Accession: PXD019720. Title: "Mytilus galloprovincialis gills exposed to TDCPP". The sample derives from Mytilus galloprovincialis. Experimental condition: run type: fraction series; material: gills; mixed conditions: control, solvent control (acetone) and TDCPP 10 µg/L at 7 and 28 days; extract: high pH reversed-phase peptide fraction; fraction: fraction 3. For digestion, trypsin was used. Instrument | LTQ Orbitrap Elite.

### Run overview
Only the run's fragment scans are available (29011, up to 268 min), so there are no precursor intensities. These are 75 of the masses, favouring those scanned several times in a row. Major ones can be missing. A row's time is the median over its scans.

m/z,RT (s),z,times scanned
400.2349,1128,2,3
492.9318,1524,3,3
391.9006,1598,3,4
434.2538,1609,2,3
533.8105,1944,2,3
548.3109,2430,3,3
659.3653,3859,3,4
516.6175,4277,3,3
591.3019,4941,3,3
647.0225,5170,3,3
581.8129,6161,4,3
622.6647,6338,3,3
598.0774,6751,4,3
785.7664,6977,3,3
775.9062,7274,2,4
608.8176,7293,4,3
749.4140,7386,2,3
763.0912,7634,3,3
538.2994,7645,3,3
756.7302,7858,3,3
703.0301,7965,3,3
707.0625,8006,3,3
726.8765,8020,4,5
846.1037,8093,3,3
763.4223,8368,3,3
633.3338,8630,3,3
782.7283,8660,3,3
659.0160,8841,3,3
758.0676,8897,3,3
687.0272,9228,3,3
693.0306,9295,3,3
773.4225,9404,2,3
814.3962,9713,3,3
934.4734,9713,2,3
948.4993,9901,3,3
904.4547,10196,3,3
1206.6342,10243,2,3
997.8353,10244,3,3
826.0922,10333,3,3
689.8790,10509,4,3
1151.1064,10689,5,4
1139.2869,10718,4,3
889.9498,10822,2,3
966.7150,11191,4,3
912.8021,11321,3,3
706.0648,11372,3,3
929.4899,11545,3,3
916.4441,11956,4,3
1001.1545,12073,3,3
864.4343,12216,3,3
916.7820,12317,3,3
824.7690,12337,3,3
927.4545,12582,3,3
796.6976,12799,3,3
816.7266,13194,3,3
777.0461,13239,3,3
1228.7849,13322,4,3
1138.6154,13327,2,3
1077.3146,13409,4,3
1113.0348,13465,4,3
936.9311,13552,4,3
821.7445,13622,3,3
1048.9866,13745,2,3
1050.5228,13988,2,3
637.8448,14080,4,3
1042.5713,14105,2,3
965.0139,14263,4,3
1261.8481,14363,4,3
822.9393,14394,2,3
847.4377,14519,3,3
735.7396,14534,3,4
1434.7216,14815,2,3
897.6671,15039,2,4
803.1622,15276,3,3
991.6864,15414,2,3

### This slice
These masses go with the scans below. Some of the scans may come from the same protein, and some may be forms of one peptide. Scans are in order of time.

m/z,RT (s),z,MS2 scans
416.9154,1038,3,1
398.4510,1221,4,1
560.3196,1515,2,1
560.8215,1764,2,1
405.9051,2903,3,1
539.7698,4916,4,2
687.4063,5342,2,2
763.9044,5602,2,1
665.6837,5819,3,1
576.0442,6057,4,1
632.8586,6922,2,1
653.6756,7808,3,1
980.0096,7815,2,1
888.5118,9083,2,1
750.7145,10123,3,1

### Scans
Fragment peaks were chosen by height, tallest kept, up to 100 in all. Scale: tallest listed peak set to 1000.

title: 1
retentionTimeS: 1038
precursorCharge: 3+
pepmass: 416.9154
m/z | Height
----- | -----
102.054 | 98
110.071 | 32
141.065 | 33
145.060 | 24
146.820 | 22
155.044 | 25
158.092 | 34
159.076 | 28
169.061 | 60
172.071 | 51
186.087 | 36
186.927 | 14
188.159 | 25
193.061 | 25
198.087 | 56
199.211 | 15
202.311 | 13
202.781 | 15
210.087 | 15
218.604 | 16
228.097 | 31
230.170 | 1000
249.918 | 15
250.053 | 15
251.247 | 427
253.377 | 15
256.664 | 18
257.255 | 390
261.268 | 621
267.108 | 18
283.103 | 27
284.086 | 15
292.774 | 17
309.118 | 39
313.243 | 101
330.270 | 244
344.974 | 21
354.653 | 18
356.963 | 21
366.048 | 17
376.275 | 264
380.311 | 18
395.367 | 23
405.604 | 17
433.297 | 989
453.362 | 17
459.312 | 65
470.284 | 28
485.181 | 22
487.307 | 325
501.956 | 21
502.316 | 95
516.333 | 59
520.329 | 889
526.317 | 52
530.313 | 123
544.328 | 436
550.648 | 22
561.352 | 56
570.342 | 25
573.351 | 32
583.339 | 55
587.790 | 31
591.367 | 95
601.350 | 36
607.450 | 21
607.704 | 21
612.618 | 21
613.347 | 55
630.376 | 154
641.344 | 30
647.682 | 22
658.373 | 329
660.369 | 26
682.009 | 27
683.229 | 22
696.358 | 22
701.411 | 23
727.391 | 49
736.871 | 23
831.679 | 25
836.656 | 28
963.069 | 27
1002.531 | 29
First choice: K(tmt)EGNASGK(tmt) (0.90)
Source protein: Elongation factor 1-alpha (EF1-alpha, Q6BD10)
Annotated peaks: y1 = 376.28, y2 = 433.30, y3 = 520.33, y4 = 591.37, b2 = 487.31, b3 = 544.33, b4 = 658.37, y3-H2O = 502.32, y4-H2O = 573.35, b2-NH3 = 470.28, b3-H2O = 526.32, b4-NH3 = 641.34, a1 = 330.27, a2 = 459.31, a3 = 516.33, a4 = 630.38, int AS-H2O = 141.07, int SG = 145.06, int NA-CO = 158.09, int AS = 159.08, int GN = 172.07, int NA = 186.09, immonium E = 102.05, cleaved tag = 230.17

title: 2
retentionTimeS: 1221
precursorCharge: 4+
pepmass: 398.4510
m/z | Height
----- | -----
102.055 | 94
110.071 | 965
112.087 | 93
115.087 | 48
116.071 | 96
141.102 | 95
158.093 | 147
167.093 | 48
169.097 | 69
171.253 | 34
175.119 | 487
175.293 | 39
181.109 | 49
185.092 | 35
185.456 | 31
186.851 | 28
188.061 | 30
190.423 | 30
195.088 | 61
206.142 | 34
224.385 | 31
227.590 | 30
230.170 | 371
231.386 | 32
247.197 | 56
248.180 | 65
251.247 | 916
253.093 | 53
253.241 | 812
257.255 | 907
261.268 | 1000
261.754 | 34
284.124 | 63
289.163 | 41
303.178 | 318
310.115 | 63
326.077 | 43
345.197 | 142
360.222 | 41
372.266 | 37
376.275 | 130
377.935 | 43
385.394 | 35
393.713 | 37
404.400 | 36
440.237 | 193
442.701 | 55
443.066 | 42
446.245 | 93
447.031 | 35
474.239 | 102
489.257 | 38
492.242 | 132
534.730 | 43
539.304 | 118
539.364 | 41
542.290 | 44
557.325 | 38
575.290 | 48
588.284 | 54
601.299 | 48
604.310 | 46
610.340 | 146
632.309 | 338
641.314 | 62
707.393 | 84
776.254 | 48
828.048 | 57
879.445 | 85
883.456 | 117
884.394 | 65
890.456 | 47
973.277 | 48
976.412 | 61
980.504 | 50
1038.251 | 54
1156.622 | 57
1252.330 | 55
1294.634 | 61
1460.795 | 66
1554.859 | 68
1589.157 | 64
First choice: (tmt)-DETGHDPAVHGAR (0.99)
Source protein: Peroxin-19 (MGAL_10B046529, A0A8B6H8H9)
Annotated peaks: y1 = 175.12, y3 = 303.18, y4 = 440.24, y5 = 539.30, y6 = 610.34, y7 = 707.39, b1 = 345.20, b2 = 474.24, b3 = 575.29, b4 = 632.31, b6 = 884.39, b6(2+) = 442.70, y1-NH3 = 158.09, a2 = 446.25, a4 = 604.31, int DPA = 284.12, int GHD = 310.12, immonium E = 102.06, immonium H = 110.07, immonium R-NH3 = 112.09, cleaved tag = 230.17

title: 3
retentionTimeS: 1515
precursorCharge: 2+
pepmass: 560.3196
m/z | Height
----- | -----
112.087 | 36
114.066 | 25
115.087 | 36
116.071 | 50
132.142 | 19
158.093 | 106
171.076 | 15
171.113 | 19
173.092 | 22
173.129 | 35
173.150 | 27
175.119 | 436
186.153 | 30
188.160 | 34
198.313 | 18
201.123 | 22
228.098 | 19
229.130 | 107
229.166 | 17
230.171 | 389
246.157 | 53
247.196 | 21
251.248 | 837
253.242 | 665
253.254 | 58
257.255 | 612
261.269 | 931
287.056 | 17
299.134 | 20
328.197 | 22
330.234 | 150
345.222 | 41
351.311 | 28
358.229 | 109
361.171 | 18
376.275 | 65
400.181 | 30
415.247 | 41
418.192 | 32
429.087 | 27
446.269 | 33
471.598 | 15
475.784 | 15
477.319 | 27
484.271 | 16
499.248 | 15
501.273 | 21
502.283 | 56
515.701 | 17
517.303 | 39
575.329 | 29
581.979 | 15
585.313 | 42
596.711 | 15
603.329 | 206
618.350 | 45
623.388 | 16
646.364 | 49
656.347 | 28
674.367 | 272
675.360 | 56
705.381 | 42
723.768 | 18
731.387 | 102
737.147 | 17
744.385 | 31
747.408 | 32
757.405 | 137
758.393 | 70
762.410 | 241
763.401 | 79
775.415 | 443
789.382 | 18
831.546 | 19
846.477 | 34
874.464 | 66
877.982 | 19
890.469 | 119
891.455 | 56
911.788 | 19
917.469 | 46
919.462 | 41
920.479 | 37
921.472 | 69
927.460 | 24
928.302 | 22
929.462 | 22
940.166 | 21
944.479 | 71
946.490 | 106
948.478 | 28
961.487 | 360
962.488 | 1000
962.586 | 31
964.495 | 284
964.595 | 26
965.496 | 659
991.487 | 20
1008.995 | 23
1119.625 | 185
First choice: (tmt)-QGSTATVAR (0.99)
Source protein: Heterogeneous nuclear ribonucleoprotein R (MGAL_10B033442, A0A8B6EPK5)
Annotated peaks: y1 = 175.12, y2 = 246.16, y3 = 345.22, y4 = 446.27, y5 = 517.30, y6 = 618.35, y7 = 705.38, y8 = 762.41, b1 = 358.23, b2 = 415.25, b3 = 502.28, b4 = 603.33, b5 = 674.37, b6 = 775.42, y1-NH3 = 158.09, y2-NH3 = 229.13, y3-NH3 = 328.20, y8-H2O = 744.39, b3-H2O = 484.27, b4-H2O = 585.31, b5-H2O = 656.35, b6-H2O = 757.41, b6-NH3 = 758.39, a1 = 330.23, p = 1119.63, int STAT = 361.17, immonium R-NH3 = 112.09, cleaved tag = 230.17

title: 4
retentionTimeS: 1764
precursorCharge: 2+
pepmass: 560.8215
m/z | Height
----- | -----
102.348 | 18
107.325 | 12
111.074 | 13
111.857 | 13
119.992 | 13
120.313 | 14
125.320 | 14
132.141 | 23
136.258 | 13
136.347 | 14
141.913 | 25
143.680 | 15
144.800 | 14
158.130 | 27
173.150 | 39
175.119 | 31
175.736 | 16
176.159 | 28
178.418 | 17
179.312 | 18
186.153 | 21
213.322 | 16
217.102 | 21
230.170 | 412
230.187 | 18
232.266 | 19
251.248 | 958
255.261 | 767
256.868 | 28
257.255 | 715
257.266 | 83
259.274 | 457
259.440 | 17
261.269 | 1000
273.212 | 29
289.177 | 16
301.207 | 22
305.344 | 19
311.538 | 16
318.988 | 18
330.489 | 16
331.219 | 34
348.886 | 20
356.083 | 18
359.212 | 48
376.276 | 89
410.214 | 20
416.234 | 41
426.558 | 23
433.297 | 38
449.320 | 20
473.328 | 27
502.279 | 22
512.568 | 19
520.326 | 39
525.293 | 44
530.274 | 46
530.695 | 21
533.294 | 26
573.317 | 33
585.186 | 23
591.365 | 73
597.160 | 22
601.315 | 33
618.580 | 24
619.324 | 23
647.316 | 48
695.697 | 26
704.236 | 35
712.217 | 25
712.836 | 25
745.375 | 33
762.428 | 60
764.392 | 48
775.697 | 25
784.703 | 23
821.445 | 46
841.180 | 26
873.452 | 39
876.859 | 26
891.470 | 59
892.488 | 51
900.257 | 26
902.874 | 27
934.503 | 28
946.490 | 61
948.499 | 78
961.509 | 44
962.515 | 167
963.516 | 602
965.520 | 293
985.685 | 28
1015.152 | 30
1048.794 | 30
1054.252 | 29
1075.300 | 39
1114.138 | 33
Compared with scan 1, this peptide measures about 128.10 Da lighter. Shared peaks include scan 1's y1, y2, y3 and y4. Shifted by that mass: that scan's b2 to 359.21 (b1 here), b3 to 416.23 (b2 here), b4 to 530.27 (b3 here).
First choice: (tmt)-EGNASGK(tmt) (0.90)
Source protein: Elongation factor 1-alpha (EF1-alpha, Q6BD10)
Annotated peaks: y1 = 376.28, y2 = 433.30, y3 = 520.33, y4 = 591.37, y6 = 762.43, b1 = 359.21, b2 = 416.23, b3 = 530.27, b4 = 601.32, b6 = 745.38, a1 = 331.22, a3 = 502.28, a4 = 573.32, cleaved tag = 230.17

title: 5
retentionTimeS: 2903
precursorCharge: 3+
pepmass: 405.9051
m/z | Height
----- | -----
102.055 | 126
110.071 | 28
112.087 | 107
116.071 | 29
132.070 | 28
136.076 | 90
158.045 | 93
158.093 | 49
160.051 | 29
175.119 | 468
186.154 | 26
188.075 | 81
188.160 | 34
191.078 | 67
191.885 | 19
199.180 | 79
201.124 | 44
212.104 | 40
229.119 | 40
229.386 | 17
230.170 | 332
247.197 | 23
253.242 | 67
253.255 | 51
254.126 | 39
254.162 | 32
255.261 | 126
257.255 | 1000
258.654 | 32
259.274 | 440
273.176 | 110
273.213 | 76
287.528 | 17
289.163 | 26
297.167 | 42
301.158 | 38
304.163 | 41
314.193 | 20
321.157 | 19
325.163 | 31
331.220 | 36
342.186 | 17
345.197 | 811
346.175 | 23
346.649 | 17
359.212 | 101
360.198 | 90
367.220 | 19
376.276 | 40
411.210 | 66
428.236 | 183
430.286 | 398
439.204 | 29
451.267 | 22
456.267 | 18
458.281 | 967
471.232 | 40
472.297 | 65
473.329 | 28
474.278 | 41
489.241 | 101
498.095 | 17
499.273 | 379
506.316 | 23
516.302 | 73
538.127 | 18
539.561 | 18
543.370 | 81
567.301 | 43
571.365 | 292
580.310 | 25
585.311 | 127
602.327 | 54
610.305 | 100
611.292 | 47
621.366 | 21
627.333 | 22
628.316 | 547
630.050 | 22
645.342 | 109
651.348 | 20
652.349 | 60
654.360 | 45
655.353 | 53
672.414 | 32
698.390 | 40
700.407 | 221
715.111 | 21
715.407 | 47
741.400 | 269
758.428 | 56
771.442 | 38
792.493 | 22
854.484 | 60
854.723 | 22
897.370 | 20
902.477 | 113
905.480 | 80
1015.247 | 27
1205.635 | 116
First choice: (tmt)-DIREIANR (0.75); alternatively another sequence or form (0.25)
Source protein: Membrane metallo-endopeptidase-like 1 (MGAL_10B020414, A0A8B6GJT5), if the peptide is right
Annotated peaks: y1 = 175.12, y2 = 289.16, y3 = 360.20, y5 = 602.33, y6 = 758.43, b1 = 345.20, b2 = 458.28, y1-NH3 = 158.09, y3-H2O = 342.19, y6-NH3 = 741.40, y7-NH3 = 854.48, a2 = 430.29, immonium E = 102.06, immonium R-NH3 = 112.09, cleaved tag = 230.17

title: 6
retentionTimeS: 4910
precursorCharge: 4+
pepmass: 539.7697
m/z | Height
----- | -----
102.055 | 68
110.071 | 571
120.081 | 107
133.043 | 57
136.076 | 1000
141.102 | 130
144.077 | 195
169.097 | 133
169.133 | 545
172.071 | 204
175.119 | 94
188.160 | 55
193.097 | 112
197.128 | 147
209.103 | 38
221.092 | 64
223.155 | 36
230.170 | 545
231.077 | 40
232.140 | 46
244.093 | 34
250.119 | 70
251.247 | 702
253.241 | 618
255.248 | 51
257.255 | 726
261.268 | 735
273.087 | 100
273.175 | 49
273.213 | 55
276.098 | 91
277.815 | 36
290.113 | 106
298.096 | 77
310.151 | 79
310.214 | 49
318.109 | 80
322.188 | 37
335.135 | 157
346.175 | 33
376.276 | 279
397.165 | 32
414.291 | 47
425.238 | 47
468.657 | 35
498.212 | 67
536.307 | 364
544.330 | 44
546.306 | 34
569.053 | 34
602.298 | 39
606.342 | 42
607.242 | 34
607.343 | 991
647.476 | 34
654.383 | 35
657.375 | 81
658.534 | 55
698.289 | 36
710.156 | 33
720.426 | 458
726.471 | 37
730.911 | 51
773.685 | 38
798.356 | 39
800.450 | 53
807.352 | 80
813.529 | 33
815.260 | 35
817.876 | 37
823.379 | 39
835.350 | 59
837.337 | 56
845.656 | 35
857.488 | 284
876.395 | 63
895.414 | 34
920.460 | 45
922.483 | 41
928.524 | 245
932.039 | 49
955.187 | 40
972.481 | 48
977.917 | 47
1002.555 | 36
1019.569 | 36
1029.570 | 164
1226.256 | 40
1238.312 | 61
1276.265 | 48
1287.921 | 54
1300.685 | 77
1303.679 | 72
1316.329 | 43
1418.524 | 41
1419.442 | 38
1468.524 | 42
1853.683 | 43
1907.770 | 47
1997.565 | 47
First choice: NGYAPVLDC(cam)HTAHIAC(cam)K(tmt) (0.99)
Source protein: Elongation factor 1-alpha (EF1-alpha, Q6BD10)
Annotated peaks: y1 = 376.28, y2 = 536.31, y3 = 607.34, y4 = 720.43, y5 = 857.49, y6 = 928.52, y7 = 1029.57, b2 = 172.07, b3 = 335.14, b6 = 602.30, b3-NH3 = 318.11, a2 = 144.08, int HTA = 310.15, int PVL = 310.21, int AHI = 322.19, int PVLD = 425.24, immonium H = 110.07, immonium C(cam) = 133.04, immonium Y = 136.08, cleaved tag = 230.17

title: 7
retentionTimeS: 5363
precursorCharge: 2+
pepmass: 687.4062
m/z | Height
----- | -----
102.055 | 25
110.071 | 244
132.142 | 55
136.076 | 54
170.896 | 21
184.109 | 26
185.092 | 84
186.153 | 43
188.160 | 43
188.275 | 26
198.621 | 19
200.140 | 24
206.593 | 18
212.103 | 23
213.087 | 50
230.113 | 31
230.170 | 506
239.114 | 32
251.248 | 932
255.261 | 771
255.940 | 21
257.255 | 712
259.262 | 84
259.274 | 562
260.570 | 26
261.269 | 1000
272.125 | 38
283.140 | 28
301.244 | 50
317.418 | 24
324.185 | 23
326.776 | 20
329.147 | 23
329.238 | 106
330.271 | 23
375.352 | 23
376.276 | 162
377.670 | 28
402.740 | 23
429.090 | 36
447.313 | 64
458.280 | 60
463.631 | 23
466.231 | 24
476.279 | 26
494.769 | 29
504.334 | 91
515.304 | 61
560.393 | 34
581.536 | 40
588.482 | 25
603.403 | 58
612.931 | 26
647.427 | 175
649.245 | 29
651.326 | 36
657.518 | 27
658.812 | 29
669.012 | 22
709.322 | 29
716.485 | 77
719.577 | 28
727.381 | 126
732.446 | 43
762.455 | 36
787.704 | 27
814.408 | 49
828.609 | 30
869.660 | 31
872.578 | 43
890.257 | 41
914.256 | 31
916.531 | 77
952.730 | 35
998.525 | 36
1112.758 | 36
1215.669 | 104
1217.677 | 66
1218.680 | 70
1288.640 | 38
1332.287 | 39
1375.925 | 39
First choice: (tmt)-VEGPN(deam)SIAK(tmt) (0.90)
Source protein: Filamin (MGAL_10B000650, A0A8B6DL76)
Annotated peaks: y1 = 376.28, y2 = 447.31, y3 = 560.39, y4 = 647.43, y5 = 762.46, y7 = 916.53, b1 = 329.24, b2 = 458.28, b3 = 515.30, b5 = 727.38, b6 = 814.41, b8 = 998.53, a1 = 301.24, immonium E = 102.06, cleaved tag = 230.17

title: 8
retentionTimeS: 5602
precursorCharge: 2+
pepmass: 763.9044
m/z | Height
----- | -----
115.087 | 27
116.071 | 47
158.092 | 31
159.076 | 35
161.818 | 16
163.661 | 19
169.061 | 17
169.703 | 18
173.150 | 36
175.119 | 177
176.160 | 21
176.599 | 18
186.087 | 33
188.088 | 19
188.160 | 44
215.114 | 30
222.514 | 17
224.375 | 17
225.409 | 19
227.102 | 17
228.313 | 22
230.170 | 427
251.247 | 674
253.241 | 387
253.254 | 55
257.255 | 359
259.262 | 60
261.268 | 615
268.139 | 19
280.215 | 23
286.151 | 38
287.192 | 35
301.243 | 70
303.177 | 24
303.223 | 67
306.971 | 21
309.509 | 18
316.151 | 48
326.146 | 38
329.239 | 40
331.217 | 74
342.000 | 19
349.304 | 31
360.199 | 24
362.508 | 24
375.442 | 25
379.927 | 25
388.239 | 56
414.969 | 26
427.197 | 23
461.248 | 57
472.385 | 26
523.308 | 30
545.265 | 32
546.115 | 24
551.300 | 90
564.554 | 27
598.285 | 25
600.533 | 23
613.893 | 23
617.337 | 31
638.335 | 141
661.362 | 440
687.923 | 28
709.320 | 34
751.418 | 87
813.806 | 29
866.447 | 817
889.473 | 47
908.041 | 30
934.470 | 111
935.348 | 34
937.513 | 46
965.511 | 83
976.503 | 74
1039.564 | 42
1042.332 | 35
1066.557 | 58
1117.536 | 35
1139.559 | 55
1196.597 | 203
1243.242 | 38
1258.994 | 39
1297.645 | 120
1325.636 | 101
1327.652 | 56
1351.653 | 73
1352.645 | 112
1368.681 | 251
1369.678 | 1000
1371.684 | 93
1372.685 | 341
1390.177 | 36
First choice: (tmt)-TGYSLDVTTGQR (0.99)
Source protein: Heterogeneous nuclear ribonucleoprotein R (MGAL_10B033442, A0A8B6EPK5)
Annotated peaks: y1 = 175.12, y2 = 303.18, y3 = 360.20, y4 = 461.25, y6 = 661.36, y8 = 889.47, y9 = 976.50, y10 = 1139.56, y11 = 1196.60, b1 = 331.22, b2 = 388.24, b3 = 551.30, b4 = 638.34, b5 = 751.42, b6 = 866.45, b7 = 965.51, b8 = 1066.56, y1-NH3 = 158.09, y2-NH3 = 286.15, y5-NH3 = 545.27, a1 = 303.22, a3 = 523.31, a7 = 937.51, int SLD = 316.15, cleaved tag = 230.17

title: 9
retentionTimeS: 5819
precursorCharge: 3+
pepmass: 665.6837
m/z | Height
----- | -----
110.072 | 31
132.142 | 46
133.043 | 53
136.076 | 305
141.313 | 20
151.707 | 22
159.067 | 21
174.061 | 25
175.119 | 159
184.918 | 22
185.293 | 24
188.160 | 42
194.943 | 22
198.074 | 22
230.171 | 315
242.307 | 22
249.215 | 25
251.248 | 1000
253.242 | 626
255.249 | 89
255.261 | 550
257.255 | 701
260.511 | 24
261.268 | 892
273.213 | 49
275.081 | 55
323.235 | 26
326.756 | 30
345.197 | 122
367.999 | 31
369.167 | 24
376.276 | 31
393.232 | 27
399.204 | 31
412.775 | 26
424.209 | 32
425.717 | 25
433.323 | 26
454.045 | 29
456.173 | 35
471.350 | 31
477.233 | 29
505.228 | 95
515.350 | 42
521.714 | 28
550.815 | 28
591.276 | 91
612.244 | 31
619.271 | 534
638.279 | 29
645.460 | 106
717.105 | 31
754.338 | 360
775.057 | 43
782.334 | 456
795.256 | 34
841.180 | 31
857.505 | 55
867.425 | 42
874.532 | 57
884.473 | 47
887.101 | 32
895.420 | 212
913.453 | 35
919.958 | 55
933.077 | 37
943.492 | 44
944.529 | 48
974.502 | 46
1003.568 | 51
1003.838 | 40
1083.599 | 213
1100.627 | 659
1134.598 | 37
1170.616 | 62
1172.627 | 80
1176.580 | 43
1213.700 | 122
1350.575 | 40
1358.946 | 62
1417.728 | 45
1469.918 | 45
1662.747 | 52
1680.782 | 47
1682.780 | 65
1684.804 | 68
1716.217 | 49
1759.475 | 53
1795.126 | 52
First choice: (tmt)-DC(cam)NYLPENDLK(tmt)R (0.99)
Source protein: Serine/threonine-protein phosphatase (MGAL_10B078056, A0A8B6FUF1)
Annotated peaks: y1 = 175.12, y3 = 645.46, y3(2+) = 323.24, y5 = 874.53, y6 = 1003.57, y7 = 1100.63, y7(2+) = 550.82, y8 = 1213.70, b1 = 345.20, b2 = 505.23, b3 = 619.27, b4 = 782.33, b5 = 895.42, b9 = 1350.58, y2-NH3 = 515.35, y5-NH3 = 857.51, y7-NH3 = 1083.60, a2 = 477.23, a3 = 591.28, a4 = 754.34, a5 = 867.43, int PEND = 456.17, immonium C(cam) = 133.04, immonium Y = 136.08, cleaved tag = 230.17

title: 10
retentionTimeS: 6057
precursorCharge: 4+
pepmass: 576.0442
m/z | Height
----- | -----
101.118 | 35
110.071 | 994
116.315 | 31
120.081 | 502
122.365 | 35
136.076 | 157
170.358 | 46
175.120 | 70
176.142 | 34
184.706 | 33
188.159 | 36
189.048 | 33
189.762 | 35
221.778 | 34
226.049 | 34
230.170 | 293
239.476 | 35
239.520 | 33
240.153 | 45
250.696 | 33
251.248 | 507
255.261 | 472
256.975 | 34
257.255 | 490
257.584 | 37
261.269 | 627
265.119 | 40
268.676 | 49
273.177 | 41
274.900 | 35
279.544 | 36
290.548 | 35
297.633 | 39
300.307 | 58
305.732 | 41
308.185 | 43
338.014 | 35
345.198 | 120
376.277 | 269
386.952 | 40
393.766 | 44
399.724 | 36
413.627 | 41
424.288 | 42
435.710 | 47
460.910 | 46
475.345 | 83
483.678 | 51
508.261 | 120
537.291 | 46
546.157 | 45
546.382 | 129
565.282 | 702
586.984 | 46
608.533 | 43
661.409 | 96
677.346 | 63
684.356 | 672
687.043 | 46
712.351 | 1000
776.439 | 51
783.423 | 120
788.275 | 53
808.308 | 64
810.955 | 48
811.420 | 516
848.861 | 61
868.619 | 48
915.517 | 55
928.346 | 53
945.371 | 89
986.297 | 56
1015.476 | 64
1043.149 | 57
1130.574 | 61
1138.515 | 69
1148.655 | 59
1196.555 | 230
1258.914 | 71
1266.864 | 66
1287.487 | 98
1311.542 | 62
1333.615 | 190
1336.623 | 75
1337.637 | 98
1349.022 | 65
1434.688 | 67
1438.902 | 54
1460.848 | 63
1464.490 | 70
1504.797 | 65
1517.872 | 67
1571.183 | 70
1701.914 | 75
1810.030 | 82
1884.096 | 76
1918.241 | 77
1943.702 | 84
First choice: (tmt)-DYGFVHYEERDDAVK(tmt) (0.99)
Source protein: Heterogeneous nuclear ribonucleoprotein R (MGAL_10B033442, A0A8B6EPK5)
Annotated peaks: y1 = 376.28, y2 = 475.35, y3 = 546.38, y4 = 661.41, y5 = 776.44, y9(2+) = 677.35, b1 = 345.20, b2 = 508.26, b3 = 565.28, b4 = 712.35, b5 = 811.42, y6-NH3 = 915.52, a3 = 537.29, a4 = 684.36, a5 = 783.42, immonium H = 110.07, immonium F = 120.08, immonium Y = 136.08, cleaved tag = 230.17

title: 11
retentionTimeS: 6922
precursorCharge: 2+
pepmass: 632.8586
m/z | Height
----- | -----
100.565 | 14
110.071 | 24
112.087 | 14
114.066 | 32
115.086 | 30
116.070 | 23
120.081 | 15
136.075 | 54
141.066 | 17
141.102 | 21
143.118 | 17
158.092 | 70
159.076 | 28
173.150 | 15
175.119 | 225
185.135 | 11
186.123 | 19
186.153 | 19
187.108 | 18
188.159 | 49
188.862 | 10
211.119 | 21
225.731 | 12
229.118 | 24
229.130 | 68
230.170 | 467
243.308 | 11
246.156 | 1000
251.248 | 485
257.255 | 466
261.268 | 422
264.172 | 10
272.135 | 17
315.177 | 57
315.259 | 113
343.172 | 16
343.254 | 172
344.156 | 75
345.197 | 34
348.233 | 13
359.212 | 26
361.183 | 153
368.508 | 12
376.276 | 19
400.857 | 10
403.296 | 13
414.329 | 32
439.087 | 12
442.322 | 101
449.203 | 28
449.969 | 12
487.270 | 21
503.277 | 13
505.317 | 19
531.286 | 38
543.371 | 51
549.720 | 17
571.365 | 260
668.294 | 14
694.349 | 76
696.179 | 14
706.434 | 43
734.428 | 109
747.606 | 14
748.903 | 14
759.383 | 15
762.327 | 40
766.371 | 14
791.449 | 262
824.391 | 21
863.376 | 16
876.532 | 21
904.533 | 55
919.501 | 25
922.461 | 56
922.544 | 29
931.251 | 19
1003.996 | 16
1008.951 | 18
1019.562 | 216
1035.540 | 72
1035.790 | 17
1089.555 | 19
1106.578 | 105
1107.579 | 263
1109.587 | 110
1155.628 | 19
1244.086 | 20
First choice: (tmt)-LVEYGIN(deam)AR (0.99)
Source protein: Heterogeneous nuclear ribonucleoprotein R (MGAL_10B033442, A0A8B6EPK5)
Annotated peaks: y1 = 175.12, y2 = 246.16, y3 = 361.18, y5 = 531.29, y6 = 694.35, y8 = 922.46, b1 = 343.25, b2 = 442.32, b3 = 571.37, b4 = 734.43, b5 = 791.45, b6 = 904.53, b7 = 1019.56, y1-NH3 = 158.09, y2-NH3 = 229.13, y3-H2O = 343.17, y3-NH3 = 344.16, a1 = 315.26, a2 = 414.33, a3 = 543.37, a4 = 706.43, a6 = 876.53, int VE = 229.12, int VEYG = 449.20, immonium R-NH3 = 112.09, immonium Y = 136.08, cleaved tag = 230.17

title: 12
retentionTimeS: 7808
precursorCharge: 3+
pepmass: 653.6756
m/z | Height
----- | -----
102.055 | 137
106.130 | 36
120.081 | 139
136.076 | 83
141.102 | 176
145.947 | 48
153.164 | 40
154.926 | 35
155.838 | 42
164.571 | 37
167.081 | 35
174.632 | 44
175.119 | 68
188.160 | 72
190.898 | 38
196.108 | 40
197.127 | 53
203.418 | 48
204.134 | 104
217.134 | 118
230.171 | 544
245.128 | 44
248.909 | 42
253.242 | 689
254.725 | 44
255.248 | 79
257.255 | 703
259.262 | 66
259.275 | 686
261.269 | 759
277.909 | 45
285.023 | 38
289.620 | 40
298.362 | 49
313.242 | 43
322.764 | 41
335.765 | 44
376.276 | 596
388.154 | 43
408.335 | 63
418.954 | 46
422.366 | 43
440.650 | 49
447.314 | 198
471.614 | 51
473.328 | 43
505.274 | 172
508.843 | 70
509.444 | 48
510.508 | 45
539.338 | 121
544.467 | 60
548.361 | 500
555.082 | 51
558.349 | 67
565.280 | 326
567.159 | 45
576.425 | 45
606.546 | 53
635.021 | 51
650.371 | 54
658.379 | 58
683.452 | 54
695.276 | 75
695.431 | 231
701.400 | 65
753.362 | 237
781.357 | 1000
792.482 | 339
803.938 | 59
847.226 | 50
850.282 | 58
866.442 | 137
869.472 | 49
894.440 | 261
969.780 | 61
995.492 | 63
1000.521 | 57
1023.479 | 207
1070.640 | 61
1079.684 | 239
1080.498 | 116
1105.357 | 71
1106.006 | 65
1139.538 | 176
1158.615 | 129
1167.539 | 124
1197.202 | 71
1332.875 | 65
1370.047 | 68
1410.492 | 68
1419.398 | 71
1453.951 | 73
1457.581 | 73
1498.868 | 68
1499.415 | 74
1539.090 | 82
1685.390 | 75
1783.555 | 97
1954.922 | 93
First choice: (tmt)-YGDSEIEGSPFTAK(tmt) (0.99)
Source protein: Filamin (MGAL_10B000650, A0A8B6DL76)
Annotated peaks: y1 = 376.28, y2 = 447.31, y3 = 548.36, y4 = 695.43, y5 = 792.48, b3 = 565.28, b5 = 781.36, b6 = 894.44, b7 = 1023.48, b8 = 1080.50, b9 = 1167.54, a5 = 753.36, a6 = 866.44, a7 = 995.49, a9 = 1139.54, immonium E = 102.06, immonium F = 120.08, immonium Y = 136.08, cleaved tag = 230.17

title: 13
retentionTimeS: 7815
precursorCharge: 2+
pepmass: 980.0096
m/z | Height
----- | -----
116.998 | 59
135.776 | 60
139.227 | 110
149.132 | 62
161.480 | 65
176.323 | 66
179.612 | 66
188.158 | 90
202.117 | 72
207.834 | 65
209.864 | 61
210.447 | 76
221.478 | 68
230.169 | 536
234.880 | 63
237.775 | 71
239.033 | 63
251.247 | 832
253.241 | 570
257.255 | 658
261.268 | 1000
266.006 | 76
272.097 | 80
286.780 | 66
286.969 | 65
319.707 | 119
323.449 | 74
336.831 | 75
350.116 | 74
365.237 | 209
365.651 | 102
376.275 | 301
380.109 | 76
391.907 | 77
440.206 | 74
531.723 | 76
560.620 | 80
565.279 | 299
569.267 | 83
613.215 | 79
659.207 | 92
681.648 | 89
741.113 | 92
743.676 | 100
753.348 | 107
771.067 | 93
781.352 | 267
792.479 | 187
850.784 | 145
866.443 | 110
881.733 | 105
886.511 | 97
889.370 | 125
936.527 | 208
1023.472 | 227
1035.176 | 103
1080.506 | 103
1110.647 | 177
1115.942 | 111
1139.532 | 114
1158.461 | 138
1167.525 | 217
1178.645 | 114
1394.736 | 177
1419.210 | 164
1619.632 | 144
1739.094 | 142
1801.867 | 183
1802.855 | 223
The same neutral mass as scan 12, at another charge and at about the same time. Recurring here: scan 12's b3, b5, b7, b8, b9, y1 and y5.
First choice: (tmt)-YGDSEIEGSPFTAK(tmt) (0.90)
Source protein: Filamin (MGAL_10B000650, A0A8B6DL76)
Annotated peaks: y1 = 376.28, y5 = 792.48, y7 = 936.53, y9 = 1178.65, y11 = 1394.74, b3 = 565.28, b5 = 781.35, b7 = 1023.47, b8 = 1080.51, b9 = 1167.53, a1 = 365.24, a9 = 1139.53, cleaved tag = 230.17

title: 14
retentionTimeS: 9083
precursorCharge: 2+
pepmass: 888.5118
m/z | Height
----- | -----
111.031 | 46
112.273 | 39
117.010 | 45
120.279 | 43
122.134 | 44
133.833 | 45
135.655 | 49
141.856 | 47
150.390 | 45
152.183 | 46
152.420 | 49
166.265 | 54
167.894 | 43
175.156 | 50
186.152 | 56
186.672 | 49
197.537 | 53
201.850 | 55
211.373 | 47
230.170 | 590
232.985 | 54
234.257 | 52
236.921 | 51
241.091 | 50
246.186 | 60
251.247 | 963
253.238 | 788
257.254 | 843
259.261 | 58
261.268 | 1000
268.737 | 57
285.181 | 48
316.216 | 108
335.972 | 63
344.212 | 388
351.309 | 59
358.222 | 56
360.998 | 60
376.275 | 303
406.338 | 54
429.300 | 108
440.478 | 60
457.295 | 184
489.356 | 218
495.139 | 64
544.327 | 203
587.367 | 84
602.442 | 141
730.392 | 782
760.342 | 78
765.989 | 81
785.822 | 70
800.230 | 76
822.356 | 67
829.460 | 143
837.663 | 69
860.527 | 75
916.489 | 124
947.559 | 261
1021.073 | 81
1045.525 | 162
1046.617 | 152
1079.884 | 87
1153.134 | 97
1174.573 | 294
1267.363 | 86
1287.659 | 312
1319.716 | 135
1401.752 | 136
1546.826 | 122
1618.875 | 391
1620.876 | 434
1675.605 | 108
First choice: (tmt)-NLSADVSEELLK(tmt) (0.99)
Source protein: Heterogeneous nuclear ribonucleoprotein R (MGAL_10B033442, A0A8B6EPK5)
Annotated peaks: y1 = 376.28, y2 = 489.36, y3 = 602.44, y5 = 860.53, y6 = 947.56, y7 = 1046.62, y10 = 1319.72, b1 = 344.21, b2 = 457.30, b3 = 544.33, b5 = 730.39, b6 = 829.46, b7 = 916.49, b8 = 1045.53, b9 = 1174.57, b10 = 1287.66, a1 = 316.22, a2 = 429.30, cleaved tag = 230.17

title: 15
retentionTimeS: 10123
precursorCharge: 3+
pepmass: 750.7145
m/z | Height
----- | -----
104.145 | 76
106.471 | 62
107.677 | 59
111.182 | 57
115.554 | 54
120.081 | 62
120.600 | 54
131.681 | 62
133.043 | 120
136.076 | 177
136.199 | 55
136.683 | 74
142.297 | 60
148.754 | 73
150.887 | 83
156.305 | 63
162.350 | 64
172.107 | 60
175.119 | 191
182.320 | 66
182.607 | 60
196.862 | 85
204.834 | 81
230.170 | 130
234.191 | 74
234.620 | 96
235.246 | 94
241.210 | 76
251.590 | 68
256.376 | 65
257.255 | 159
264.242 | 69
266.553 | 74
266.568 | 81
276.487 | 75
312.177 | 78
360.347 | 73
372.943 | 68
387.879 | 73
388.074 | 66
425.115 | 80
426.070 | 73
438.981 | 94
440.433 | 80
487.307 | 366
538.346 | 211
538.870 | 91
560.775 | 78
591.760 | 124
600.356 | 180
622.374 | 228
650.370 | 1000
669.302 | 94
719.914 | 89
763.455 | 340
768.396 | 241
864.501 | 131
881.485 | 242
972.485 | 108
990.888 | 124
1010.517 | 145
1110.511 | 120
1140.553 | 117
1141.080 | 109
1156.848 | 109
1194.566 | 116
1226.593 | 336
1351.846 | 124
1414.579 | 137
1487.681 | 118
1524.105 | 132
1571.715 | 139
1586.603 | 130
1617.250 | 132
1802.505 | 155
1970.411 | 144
First choice: (tmt)-SLGYLTC(cam)SEELDDILHR (0.99)
Source protein: Calmodulin (MGAL_10B081745, A0A8B6DEW6)
Annotated peaks: y1 = 175.12, y2 = 312.18, y4 = 538.35, y6 = 768.40, y7 = 881.49, y8 = 1010.52, y10 = 1226.59, y12 = 1487.68, b3 = 487.31, b4 = 650.37, b5 = 763.46, b6 = 864.50, a4 = 622.37, immonium C(cam) = 133.04, immonium Y = 136.08, cleaved tag = 230.17

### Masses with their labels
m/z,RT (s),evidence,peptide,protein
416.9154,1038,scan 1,K(tmt)EGNASGK(tmt),EF1-alpha
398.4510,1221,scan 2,(tmt)-DETGHDPAVHGAR,Peroxin-19 (A0A8B6H8H9)
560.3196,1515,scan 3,(tmt)-QGSTATVAR,Heterogeneous nuclear ribonucleoprotein R (A0A8B6EPK5)
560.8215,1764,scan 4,(tmt)-EGNASGK(tmt),EF1-alpha
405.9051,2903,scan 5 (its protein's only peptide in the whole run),(tmt)-DIREIANR (uncertain),"Membrane metallo-endopeptidase-like 1 (A0A8B6GJT5), if the peptide is right (rests on one peptide)"
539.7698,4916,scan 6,NGYAPVLDC(cam)HTAHIAC(cam)K(tmt),EF1-alpha
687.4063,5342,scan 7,(tmt)-VEGPN(deam)SIAK(tmt),Filamin (A0A8B6DL76)
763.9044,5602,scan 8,(tmt)-TGYSLDVTTGQR,Heterogeneous nuclear ribonucleoprotein R (A0A8B6EPK5)
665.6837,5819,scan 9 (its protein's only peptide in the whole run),(tmt)-DC(cam)NYLPENDLK(tmt)R,Serine/threonine-protein phosphatase (A0A8B6FUF1) (rests on one peptide)
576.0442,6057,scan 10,(tmt)-DYGFVHYEERDDAVK(tmt),Heterogeneous nuclear ribonucleoprotein R (A0A8B6EPK5)
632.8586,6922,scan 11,(tmt)-LVEYGIN(deam)AR,Heterogeneous nuclear ribonucleoprotein R (A0A8B6EPK5)
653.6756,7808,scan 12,(tmt)-YGDSEIEGSPFTAK(tmt),Filamin (A0A8B6DL76)
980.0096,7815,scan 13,(tmt)-YGDSEIEGSPFTAK(tmt),Filamin (A0A8B6DL76)
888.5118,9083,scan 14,(tmt)-NLSADVSEELLK(tmt),Heterogeneous nuclear ribonucleoprotein R (A0A8B6EPK5)
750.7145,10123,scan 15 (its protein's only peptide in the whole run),(tmt)-SLGYLTC(cam)SEELDDILHR,Calmodulin (A0A8B6DEW6) (rests on one peptide)

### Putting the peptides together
- Scans 1, 4 and 6: 3 peptides of Elongation factor 1-alpha (EF1-alpha, Q6BD10). These scans cover residues 219-226 and 355-371 of its 462 residues.
- Scans 3, 8, 10, 11 and 14: 5 peptides of Heterogeneous nuclear ribonucleoprotein R (MGAL_10B033442, A0A8B6EPK5). These scans cover residues 27-35, 105-113, 127-138, 340-351 and 368-382 of its 605 residues.
- Scans 7, 12 and 13: 2 peptides of Filamin (MGAL_10B000650, A0A8B6DL76). These scans cover residues 869-882 and 1583-1591 of its 2050 residues.